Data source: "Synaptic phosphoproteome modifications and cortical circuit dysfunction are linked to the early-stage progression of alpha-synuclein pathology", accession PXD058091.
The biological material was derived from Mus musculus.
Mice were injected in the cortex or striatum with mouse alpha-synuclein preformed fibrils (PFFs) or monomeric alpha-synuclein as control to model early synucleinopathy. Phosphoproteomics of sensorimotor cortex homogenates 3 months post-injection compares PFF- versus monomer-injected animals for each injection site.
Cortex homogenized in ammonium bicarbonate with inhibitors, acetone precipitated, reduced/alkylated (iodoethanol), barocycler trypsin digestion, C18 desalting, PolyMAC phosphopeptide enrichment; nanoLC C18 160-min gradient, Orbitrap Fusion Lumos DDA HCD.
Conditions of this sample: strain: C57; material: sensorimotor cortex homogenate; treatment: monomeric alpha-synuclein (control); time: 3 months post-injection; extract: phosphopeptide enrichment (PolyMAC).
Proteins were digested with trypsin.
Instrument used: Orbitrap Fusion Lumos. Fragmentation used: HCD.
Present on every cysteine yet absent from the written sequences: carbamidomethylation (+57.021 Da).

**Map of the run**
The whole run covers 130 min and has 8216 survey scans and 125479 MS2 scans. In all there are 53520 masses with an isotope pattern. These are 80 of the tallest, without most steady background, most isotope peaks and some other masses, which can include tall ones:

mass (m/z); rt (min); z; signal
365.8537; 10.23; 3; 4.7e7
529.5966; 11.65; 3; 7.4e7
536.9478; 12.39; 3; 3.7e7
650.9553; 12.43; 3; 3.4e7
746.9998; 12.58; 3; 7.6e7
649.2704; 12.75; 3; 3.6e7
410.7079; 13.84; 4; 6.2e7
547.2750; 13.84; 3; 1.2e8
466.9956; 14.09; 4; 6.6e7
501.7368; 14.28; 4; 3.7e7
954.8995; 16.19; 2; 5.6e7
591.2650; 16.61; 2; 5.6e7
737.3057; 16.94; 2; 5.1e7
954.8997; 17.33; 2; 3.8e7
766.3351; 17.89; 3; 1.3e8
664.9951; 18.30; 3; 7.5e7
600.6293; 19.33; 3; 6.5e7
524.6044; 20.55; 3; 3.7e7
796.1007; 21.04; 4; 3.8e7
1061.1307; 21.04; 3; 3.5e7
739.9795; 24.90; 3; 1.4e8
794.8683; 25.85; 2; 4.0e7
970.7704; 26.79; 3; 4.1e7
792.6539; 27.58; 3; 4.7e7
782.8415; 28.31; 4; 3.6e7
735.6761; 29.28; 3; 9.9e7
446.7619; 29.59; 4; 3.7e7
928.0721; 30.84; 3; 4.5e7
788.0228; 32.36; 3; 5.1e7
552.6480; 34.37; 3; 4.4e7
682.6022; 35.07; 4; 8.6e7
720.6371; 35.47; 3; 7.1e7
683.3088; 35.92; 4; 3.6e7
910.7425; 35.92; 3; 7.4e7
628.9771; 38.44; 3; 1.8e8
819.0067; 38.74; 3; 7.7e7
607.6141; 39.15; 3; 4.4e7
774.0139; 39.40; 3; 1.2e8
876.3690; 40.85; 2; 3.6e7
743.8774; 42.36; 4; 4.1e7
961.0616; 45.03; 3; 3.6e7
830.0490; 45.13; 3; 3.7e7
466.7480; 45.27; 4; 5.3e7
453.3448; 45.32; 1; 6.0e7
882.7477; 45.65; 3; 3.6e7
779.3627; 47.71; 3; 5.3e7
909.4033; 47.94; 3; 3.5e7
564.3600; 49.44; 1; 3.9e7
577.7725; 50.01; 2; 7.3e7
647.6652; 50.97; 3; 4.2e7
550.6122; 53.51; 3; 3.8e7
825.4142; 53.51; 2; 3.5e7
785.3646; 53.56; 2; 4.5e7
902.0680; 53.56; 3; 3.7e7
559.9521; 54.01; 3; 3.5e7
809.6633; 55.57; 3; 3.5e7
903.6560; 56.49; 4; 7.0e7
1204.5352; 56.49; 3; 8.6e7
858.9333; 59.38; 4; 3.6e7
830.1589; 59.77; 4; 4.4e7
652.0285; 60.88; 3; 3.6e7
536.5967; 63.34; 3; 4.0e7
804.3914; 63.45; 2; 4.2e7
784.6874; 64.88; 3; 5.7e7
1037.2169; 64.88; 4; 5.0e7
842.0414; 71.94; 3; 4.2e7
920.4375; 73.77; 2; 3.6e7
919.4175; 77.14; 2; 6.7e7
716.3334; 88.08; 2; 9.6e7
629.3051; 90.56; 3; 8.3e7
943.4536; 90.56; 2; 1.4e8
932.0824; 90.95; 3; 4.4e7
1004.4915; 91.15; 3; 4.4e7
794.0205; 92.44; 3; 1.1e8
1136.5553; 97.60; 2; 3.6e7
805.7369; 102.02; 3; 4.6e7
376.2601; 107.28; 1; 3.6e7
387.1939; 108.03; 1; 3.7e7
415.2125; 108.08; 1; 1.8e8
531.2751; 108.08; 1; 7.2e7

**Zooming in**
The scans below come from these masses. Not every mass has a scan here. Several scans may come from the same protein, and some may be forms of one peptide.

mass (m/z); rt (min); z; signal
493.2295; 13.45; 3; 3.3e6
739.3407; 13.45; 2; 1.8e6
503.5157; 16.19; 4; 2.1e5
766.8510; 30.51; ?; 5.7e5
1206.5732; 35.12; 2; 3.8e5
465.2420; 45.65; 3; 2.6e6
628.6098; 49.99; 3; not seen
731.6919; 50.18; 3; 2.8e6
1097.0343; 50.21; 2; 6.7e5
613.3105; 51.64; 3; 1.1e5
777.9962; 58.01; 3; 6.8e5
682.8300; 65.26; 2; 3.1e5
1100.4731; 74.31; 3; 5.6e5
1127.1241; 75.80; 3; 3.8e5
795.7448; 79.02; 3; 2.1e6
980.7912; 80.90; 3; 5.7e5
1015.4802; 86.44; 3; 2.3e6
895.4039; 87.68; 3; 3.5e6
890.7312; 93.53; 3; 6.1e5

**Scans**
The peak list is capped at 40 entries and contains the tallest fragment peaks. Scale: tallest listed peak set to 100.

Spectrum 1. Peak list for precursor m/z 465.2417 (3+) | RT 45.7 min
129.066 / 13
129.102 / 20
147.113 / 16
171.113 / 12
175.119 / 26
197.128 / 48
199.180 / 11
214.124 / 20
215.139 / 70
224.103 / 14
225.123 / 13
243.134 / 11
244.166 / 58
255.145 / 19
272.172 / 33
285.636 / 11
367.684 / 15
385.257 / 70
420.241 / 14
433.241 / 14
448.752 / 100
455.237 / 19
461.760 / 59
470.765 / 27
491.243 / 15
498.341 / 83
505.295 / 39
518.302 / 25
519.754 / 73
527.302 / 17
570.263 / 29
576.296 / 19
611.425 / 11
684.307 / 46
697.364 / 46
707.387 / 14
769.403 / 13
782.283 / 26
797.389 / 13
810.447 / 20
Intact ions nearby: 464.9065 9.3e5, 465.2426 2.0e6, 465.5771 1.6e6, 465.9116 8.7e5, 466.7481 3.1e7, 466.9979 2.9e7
Peak labels: y1 +K (147.113), y2 +P (244.166), y8²⁺ (491.243), y9²⁺ +G (519.754), y10²⁺ +L (576.296), b2 +EL (243.134), y1-H2O (129.102), y9-H3PO4²⁺ (470.765), y10-H3PO4²⁺ (527.302), b2-H2O (225.123), b8-NH3²⁺ (433.241), a2 (215.139), p²⁺ (697.364)
Sequences that fit:
1) ELLGAELRTS[Phospho]PK (prob. 80%)
2) ELLGAELRT[Phospho]SPK (prob. 10%)
The peaks do not settle the modification site.

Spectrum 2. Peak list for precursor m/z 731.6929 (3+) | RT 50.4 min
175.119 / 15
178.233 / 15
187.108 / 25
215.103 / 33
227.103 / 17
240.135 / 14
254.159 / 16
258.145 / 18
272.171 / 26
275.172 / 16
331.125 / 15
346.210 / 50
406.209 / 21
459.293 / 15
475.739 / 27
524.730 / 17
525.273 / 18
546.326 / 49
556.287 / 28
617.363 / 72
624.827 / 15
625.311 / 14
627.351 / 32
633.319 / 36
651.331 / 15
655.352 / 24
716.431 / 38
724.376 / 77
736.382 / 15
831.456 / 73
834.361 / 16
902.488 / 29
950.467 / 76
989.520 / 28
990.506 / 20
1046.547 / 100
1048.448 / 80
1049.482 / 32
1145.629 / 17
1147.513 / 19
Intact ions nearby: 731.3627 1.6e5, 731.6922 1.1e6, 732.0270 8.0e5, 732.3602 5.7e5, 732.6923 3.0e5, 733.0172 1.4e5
Peak labels: y2 +QK (275.172), y3 +A (346.210), y4 +I (459.293), y5 +S (546.326), y6 +A (617.363), y7 +V (716.431), y8 +D (831.456), y9 +A (902.488), y10 +S (989.520), y11 +G (1046.547), y12 +V (1145.629), b2 +VD (215.103), b5 +NAR (556.287), b6 +V (655.352), b9 +S[Phospho]PE (1048.448), b9²⁺ (524.730), b10 +V (1147.513), y2-NH3 (258.145), b7-H3PO4 (724.376), b9-H3PO4 (950.467), b9-H3PO4²⁺ (475.739), b10-H3PO4²⁺ (525.273), a2 (187.108), int PE (227.103), int GSAD (331.125)
Sequences that fit:
1) VDNARVS[Phospho]PEVGSADVASIAQK (prob. 99%)

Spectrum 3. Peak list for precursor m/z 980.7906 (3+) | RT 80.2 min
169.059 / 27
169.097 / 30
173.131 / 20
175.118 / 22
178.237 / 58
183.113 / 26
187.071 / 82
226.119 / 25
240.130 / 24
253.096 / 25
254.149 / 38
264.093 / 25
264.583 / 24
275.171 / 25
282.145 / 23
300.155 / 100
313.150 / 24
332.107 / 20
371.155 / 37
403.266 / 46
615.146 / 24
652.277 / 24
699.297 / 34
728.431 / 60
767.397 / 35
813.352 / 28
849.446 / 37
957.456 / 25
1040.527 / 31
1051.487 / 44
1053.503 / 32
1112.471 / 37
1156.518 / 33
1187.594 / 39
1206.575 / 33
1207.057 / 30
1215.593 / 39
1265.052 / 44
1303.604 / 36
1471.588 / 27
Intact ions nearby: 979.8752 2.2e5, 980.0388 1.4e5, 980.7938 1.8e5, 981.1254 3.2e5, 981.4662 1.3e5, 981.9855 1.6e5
Peak labels: y3 +GAK (275.171), y4 +K (403.266), y7 +PLD (728.431), y11 (1156.518), y12 +F (1303.604), b2 +EG (187.071), b3 +L (300.155), y10-H2O (1051.487), b2-H2O (169.059), b3-H2O (282.145), int PASD (371.155)
Sequences that fit:
1) EGLLPASDQEAGGPSDIFSSSS[Phospho]PLDKGAK (prob. 55%)
2) EGLLPASDQEAGGPSDIFSS[Phospho]SSPLDKGAK (prob. 15%)
3) EGLLPASDQEAGGPSDIFSSS[Phospho]SPLDKGAK (prob. 10%)
4) EGLLPASDQEAGGPSDIFS[Phospho]SSSPLDKGAK (prob. 10%)
The peaks do not settle the modification site.

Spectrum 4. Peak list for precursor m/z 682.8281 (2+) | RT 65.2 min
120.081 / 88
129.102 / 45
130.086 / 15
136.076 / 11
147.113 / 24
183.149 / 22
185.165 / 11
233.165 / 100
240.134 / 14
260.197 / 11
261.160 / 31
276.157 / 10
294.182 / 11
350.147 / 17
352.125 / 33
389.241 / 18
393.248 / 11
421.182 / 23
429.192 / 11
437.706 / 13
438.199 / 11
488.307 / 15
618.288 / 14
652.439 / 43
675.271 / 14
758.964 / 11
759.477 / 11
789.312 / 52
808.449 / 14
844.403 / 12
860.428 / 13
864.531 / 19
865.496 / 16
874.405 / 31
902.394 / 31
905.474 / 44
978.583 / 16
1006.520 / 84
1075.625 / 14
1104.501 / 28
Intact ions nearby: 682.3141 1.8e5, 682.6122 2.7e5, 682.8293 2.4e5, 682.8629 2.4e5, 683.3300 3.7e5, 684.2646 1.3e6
Peak labels: y1 +K (147.113), y2 +E (276.157), y3 +L (389.241), y4 +V (488.307), y9 (1104.501), b2 +FL (261.160), y1-H2O (129.102), y1-NH3 (130.086), y8-H3PO4 (905.474), y9-H3PO4 (1006.520), a2 (233.165), imm. F (120.081), imm. Y (136.076)
Sequences that fit:
1) FLTGS[Phospho]YQVLEK (prob. 98%)

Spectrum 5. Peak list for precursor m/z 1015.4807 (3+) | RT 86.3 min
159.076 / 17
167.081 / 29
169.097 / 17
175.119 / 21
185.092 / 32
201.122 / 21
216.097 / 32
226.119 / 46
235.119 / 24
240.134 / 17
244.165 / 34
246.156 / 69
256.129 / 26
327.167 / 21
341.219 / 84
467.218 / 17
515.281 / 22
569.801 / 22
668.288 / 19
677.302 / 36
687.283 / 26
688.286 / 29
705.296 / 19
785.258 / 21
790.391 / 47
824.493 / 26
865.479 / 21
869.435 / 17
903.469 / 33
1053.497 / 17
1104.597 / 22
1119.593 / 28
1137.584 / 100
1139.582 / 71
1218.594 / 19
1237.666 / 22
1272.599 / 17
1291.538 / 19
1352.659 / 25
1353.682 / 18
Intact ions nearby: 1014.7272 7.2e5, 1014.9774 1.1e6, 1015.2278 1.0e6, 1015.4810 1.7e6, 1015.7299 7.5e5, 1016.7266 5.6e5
Peak labels: y2 +PK (244.165), y3 +P (341.219), y5 +SS (515.281), y8 +PVL (824.493), b2 +AS (159.076), b3 +G (216.097), y11-H3PO4 (1119.593)
Sequences that fit:
1) ASGQSFEVILKSPSDLS[Phospho]PES[Phospho]PVLSSPPK selected as M+1 (prob. 45%)
2) ASGQSFEVILKS[Phospho]PSDLSPES[Phospho]PVLSSPPK selected as M+1 (prob. 10%)
3) ASGQS[Phospho]FEVILKSPSDLSPES[Phospho]PVLSSPPK selected as M+1 (prob. 5%)
The peaks do not settle the modification site.

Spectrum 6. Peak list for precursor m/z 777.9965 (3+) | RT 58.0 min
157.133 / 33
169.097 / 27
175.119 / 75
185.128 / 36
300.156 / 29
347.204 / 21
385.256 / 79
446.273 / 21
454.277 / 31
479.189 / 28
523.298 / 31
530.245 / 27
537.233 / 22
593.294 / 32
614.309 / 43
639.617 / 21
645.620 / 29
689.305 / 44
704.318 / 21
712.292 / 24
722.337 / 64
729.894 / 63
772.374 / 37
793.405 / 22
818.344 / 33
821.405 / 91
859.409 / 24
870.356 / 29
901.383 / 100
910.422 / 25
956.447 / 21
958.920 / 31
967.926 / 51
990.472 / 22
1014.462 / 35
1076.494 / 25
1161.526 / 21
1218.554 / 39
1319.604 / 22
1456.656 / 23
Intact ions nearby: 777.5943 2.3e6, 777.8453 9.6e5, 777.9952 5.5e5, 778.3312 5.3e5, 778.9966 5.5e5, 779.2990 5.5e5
Peak labels: y1 +R (175.119), y3 +AT (347.204), y4 +V (446.273), y5 +Y[Phospho] (689.305), y6 +E (818.344), b2 +IA (185.128), b3 +D (300.156), b10²⁺ (537.233), y7-H3PO4 (901.383), y8-H3PO4 (1014.462), y9-H3PO4 (1161.526), y10-H3PO4 (1218.554), y11-H3PO4 (1319.604), y12-H3PO4 (1456.656), y16-H3PO4²⁺ (967.926), a2 (157.133), int DPEH (479.189)
Sequences that fit:
1) IADPEHDHTGFLT[Phospho]EY[Phospho]VATR (prob. 99%)

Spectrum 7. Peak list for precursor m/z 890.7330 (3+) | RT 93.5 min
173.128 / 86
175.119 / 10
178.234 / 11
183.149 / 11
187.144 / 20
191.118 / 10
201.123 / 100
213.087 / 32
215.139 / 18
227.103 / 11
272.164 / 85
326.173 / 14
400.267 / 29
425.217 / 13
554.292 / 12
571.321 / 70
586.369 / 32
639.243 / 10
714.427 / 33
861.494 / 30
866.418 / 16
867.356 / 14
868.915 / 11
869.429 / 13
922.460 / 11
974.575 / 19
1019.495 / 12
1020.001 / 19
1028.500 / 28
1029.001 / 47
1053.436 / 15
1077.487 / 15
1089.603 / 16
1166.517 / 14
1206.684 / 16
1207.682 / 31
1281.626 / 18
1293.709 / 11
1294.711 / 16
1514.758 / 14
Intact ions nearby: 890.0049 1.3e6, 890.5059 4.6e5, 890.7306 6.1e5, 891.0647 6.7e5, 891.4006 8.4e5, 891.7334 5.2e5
Peak labels: y1 +R (175.119), y3 +KP (400.267), y5 +SV (586.369), y6 +Q (714.427), y7 +F (861.494), y8 +L (974.575), y9 +D (1089.603), b2 +SL (201.123), b3 +A (272.164), y19-H3PO4²⁺ (1077.487), a2 (173.128), int PD (213.087), int PDL (326.173)
Sequences that fit:
1) SLAFPDLS[Phospho]EGSS[Phospho]TEDLFQSVKPR (prob. 25%)
2) SLAFPDLS[Phospho]EGS[Phospho]STEDLFQSVKPR (prob. 20%)
3) SLAFPDLSEGS[Phospho]S[Phospho]TEDLFQSVKPR (prob. 15%)
4) SLAFPDLS[Phospho]EGSST[Phospho]EDLFQSVKPR (prob. 10%)
The peaks do not settle the modification site.

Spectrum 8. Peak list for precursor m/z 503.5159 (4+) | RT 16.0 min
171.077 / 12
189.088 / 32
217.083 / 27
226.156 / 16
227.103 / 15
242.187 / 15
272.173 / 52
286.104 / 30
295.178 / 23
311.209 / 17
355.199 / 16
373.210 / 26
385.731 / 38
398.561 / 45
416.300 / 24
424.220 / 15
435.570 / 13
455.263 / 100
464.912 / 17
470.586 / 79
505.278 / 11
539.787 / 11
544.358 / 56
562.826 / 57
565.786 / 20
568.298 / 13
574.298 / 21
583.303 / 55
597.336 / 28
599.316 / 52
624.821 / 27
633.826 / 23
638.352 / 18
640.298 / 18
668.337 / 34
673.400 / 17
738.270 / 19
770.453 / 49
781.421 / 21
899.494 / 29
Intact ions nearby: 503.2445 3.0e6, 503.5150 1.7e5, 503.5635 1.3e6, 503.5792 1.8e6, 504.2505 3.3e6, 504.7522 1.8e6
Peak labels: y7²⁺ (373.210), y11²⁺ (565.786), b10²⁺ (505.278), b12²⁺ +PC (633.826), b12-H2O²⁺ (624.821), b13-H2O²⁺ (668.337)
Sequences that fit:
1) RALTDPVQGAPCSAEALVR (prob. 45%)

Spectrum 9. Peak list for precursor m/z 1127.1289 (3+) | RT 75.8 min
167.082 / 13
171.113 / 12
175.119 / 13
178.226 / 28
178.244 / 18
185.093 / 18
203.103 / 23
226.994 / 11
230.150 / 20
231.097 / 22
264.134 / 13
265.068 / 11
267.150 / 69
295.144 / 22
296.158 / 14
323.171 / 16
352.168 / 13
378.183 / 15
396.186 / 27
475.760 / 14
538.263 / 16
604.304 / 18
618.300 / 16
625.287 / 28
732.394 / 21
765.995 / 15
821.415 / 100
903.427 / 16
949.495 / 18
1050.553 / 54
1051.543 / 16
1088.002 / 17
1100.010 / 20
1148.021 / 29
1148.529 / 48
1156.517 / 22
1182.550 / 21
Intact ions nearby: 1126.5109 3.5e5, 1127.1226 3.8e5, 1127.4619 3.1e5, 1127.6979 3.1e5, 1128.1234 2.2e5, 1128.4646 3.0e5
Peak labels: y5 (538.263), y6 +S (625.287), y8 +PV (821.415), y9 +K (949.495), y10 +T (1050.553), b2 +FF (295.144), b3 +T (396.186), b3-H2O (378.183), a2 (267.150), int TT-H2O (185.093), int TT (203.103), int TK (230.150)
Sequences that fit:
1) FFTTGS[Phospho]DS[Phospho]ESESSLS[Phospho]GEELVTKPVSGNYGK (prob. 10%)
2) FFTTGS[Phospho]DS[Phospho]ESESS[Phospho]LSGEELVTKPVSGNYGK (prob. 10%)
3) FFTTGS[Phospho]DS[Phospho]ES[Phospho]ESSLSGEELVTKPVSGNYGK (prob. 10%)
4) FFTTGS[Phospho]DS[Phospho]ESES[Phospho]SLSGEELVTKPVSGNYGK (prob. 10%)
The peaks do not settle the modification site.

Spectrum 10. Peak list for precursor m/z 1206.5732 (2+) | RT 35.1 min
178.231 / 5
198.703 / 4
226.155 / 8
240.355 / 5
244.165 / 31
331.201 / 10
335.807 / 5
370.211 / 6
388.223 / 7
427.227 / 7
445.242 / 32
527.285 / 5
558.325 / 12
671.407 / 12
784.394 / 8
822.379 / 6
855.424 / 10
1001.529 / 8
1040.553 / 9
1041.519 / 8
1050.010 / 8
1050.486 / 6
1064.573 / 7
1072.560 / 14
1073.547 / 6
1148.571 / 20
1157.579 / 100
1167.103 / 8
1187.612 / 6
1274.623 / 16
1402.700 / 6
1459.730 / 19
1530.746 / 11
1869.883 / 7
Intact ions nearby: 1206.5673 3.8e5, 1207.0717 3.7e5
Peak labels: y2 +PK (244.165), y3 +S (331.201), y4 +G (388.223), y5 +G (445.242), y6 +I (558.325), y7 +L (671.407), y10 +NTD (1001.529), y11 +A (1072.560), y12 +D (1187.612), y13 +S (1274.623), y14 +K (1402.700), y15 +G (1459.730), y2-H2O (226.155), y4-H2O (370.211), y5-H2O (427.227), y21-H3PO4²⁺ (1050.010), b5-H3PO4 (527.285), b7-H3PO4 (784.394), b8-H3PO4 (855.424), b10-H3PO4 (1040.553), b16-H3PO4²⁺ (822.379), p-H3PO4²⁺ (1157.579)
Sequences that fit:
1) SKES[Phospho]LQEAGKSDANTDLIGGSPK (prob. 90%)
2) S[Phospho]KESLQEAGKSDANTDLIGGSPK (prob. 10%)
The peaks do not settle the modification site.

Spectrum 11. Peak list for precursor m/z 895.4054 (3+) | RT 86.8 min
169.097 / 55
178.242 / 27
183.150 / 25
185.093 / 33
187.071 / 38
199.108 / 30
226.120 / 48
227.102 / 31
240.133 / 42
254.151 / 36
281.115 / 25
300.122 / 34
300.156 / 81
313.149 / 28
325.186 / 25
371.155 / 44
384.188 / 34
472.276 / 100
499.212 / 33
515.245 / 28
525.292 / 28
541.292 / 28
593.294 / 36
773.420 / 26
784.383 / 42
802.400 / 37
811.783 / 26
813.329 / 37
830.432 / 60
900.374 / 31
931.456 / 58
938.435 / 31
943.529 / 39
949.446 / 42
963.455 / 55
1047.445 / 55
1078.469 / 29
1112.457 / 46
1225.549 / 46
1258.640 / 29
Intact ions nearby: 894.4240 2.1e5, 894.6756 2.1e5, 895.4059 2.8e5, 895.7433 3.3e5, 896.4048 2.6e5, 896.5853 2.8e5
Peak labels: y4 (472.276), y7 +SSS[Phospho] (813.329), y8 +S (900.374), y9 +F (1047.445), b2 +EG (187.071), b3 +L (300.156), b13 (1225.549), y5-H3PO4 (541.292), y8-H3PO4 (802.400), y9-H3PO4 (949.446), int PASD (371.155), int PASDQ (499.212)
Sequences that fit:
1) EGLLPASDQEAGGPSDIFSSSS[Phospho]PLDK (prob. 85%)

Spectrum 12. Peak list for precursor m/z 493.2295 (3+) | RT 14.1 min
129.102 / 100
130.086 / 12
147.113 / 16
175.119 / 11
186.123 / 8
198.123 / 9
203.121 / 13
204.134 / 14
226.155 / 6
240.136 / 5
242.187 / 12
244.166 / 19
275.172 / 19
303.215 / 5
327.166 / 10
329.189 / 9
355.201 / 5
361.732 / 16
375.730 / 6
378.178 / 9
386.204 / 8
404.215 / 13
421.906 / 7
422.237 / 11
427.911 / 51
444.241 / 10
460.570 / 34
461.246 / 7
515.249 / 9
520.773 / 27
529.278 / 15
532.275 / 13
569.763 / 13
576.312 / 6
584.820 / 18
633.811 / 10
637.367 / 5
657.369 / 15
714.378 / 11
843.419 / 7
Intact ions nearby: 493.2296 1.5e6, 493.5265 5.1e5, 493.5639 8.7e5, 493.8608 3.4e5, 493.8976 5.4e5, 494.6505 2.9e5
Peak labels: y1 +K (147.113), y2 +G (204.134), y3 +A (275.172), y4 +E (404.215), y5 +Q (532.275), b2 +LK (242.187), y1-H2O (129.102), y1-NH3 (130.086), y2-H2O (186.123), y4-H2O (386.204), y5-NH3 (515.249), y7-H3PO4 (714.378), y8-H3PO4 (843.419), y10-H3PO4²⁺ (569.763), y11-H3PO4²⁺ (633.811), p-H3PO4³⁺ (460.570)
Sequences that fit:
1) LKS[Phospho]KES[Phospho]LQEAGK (prob. 99%)

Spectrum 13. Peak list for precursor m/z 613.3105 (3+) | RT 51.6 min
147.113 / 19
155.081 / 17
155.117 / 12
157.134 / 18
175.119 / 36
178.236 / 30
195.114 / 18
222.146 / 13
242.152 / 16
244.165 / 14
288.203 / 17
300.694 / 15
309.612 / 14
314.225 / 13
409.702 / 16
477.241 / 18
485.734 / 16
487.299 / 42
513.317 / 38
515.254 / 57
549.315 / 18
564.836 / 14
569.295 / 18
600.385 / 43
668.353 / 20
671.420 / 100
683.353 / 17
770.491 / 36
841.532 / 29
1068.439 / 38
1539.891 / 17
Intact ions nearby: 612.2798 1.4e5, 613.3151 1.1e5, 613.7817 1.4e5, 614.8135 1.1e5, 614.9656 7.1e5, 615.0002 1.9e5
Peak labels: y1 +R (175.119), y2 +I (288.203), y4 +QA (487.299), y5 +I (600.385), y5²⁺ (300.694), y6 +A (671.420), y7 +V (770.491), y8 +A (841.532), b9 (1068.439), b6-H3PO4 (683.353), b9-H3PO4²⁺ (485.734), int IQ (242.152)
Sequences that fit:
1) LRTDS[Phospho]QSEAVAIQAIR (prob. 55%)
2) LRT[Phospho]DSQSEAVAIQAIR (prob. 25%)
3) LRTDSQS[Phospho]EAVAIQAIR (prob. 15%)
The peaks do not settle the modification site.

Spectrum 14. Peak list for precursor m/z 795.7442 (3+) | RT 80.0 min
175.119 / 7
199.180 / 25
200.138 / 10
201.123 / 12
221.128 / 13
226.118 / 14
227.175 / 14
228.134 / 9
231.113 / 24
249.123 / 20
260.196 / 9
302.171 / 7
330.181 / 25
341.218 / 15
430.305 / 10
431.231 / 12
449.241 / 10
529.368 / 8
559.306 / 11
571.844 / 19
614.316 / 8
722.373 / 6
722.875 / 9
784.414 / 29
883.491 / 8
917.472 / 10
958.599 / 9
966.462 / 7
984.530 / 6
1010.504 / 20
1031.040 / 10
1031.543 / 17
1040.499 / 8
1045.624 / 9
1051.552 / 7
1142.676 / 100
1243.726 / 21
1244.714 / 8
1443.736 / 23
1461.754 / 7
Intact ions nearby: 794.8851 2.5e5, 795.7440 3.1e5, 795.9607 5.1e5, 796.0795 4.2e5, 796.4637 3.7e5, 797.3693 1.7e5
Peak labels: y1 +R (175.119), y5 (559.306), y7 +PQ (784.414), y9 +PE (1010.504), y18²⁺ (966.462), b2 +II (227.175), b3 +N (341.218), y14-H3PO4 (1443.736), y14-H3PO4²⁺ (722.373), y18-H3PO4²⁺ (917.472), y20-H3PO4²⁺ (1031.040), a2 (199.180), y14-H3PO4²⁺ M+1 (722.875), y20-H3PO4²⁺ M+1 (1031.543)
Sequences that fit:
1) IINLGPVHPGPLS[Phospho]PEPQPMGVR (prob. 90%)
Likely also present: FTVTPSTTQVVGILK, 2+, precursor 795.96. Ions: b2 (249.123), y2 (260.196), y4 (430.305), b4 (449.241), y5 (529.368), y9 (958.599), y10 (1045.624), y11 (1142.676), y12 (1243.726)

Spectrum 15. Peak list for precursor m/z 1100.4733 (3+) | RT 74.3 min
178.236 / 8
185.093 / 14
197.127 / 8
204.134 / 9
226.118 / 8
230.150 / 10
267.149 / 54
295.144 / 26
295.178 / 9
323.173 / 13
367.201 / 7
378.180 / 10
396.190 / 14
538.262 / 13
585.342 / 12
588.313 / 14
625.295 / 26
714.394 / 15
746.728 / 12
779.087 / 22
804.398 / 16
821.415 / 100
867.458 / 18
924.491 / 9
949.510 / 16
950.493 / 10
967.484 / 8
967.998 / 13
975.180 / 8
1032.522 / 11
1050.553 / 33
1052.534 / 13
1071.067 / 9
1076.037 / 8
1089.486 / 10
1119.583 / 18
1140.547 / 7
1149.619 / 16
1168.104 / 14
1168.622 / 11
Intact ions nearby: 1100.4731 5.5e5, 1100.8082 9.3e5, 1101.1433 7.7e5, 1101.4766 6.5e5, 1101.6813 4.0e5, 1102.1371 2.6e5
Peak labels: y2 +GK (204.134), y3 +Y (367.201), y5 +GN (538.262), y6 +S (625.295), y8 +PV (821.415), y9 +K (949.510), y10 +T (1050.553), y11 +V (1149.619), b2 +FF (295.144), b3 +T (396.190), b3-H2O (378.180), a2 (267.149), int PV (197.127), int TK (230.150)
Sequences that fit:
1) FFTTGS[Phospho]DSESESSLS[Phospho]GEELVTKPVSGNYGK (prob. 10%)
2) FFTTGSDS[Phospho]ESESSLS[Phospho]GEELVTKPVSGNYGK (prob. 10%)
3) FFTTGS[Phospho]DSESESS[Phospho]LSGEELVTKPVSGNYGK (prob. 10%)
4) FFTTGSDS[Phospho]ESESS[Phospho]LSGEELVTKPVSGNYGK (prob. 5%)
The peaks do not settle the modification site.

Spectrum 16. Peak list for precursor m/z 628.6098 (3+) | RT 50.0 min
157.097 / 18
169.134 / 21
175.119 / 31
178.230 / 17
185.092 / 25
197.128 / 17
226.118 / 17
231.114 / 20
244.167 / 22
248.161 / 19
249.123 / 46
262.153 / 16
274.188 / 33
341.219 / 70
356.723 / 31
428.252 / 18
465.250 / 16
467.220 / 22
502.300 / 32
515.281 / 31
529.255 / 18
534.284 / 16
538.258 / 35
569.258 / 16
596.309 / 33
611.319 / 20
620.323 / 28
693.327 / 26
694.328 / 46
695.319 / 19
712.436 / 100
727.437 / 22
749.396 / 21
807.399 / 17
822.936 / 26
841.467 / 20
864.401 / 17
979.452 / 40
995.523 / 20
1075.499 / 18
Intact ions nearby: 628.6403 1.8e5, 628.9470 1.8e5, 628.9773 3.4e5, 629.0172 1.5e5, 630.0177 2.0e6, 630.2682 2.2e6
Peak labels: y2 +PK (244.167), y3 +P (341.219), y4 +S (428.252), y5 +S (515.281), y7 +VL (727.437), b2 +SP (185.092), b6-H3PO4 (569.258), a2 (157.097)
Sequences that fit:
1) SPSDLS[Phospho]PES[Phospho]PVLSSPPK (prob. 70%)
2) SPS[Phospho]DLSPES[Phospho]PVLSSPPK (prob. 10%)
3) S[Phospho]PSDLSPES[Phospho]PVLSSPPK (prob. 5%)
The peaks do not settle the modification site.

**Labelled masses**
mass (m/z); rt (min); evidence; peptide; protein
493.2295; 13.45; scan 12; LKS[Phospho]KES[Phospho]LQEAGK; Slc16a1
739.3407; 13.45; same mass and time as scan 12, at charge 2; LKS[Phospho]KES[Phospho]LQEAGK; Slc16a1
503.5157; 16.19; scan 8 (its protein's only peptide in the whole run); RALTDPVQGAPCSAEALVR (only a guess); Malt1, if the peptide is right (rests on one peptide)
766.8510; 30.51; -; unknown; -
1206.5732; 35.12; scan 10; SKES[Phospho]LQEAGKSDANTDLIGGSPK (site uncertain); Slc16a1
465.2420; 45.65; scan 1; ELLGAELRTS[Phospho]PK (site uncertain); Agap2
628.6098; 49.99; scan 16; SPSDLS[Phospho]PES[Phospho]PVLSSPPK (site uncertain); Stmn3
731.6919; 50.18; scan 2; VDNARVS[Phospho]PEVGSADVASIAQK; Washc2
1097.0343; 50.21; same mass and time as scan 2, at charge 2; VDNARVS[Phospho]PEVGSADVASIAQK; Washc2
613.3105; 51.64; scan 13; LRTDS[Phospho]QSEAVAIQAIR (site uncertain); Agap2
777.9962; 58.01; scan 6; IADPEHDHTGFLT[Phospho]EY[Phospho]VATR; Mapk3
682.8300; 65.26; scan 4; FLTGS[Phospho]YQVLEK; Agap2
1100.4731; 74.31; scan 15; FFTTGS[Phospho]DSESESSLS[Phospho]GEELVTKPVSGNYGK (only a guess); Eif3c, if the peptide is right
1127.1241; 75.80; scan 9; FFTTGS[Phospho]DS[Phospho]ESESSLS[Phospho]GEELVTKPVSGNYGK (only a guess); Eif3c, if the peptide is right
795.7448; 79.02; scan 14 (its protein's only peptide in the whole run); IINLGPVHPGPLS[Phospho]PEPQPMGVR; Pip4p1 (rests on one peptide)
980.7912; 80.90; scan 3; EGLLPASDQEAGGPSDIFSSSS[Phospho]PLDKGAK (site uncertain); Washc2
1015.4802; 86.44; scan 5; ASGQSFEVILKSPSDLS[Phospho]PES[Phospho]PVLSSPPK selected as M+1 (only a guess); Stmn3, if the peptide is right
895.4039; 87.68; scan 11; EGLLPASDQEAGGPSDIFSSSS[Phospho]PLDK; Washc2
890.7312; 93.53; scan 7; SLAFPDLS[Phospho]EGSS[Phospho]TEDLFQSVKPR (only a guess); Washc2, if the peptide is right

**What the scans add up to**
- Scans 1, 4 and 13: 3 peptides of Arf-GAP with GTPase, ANK repeat and PH domain-containing protein 2 (Agap2, Q3UHD9). These scans cover residues 373-384, 420-430 and 917-932 of its 1186 residues.
- Scans 2, 3 and 11: 3 peptides of WASH complex subunit 2 (Washc2, Q6PGL7). These scans cover residues 741-790 of its 1334 residues. Scan 7 may belong here too.
- Scans 10 and 12: 2 peptides of Monocarboxylate transporter 1 (Slc16a1, P53986). These scans cover residues 208-232 of its 493 residues.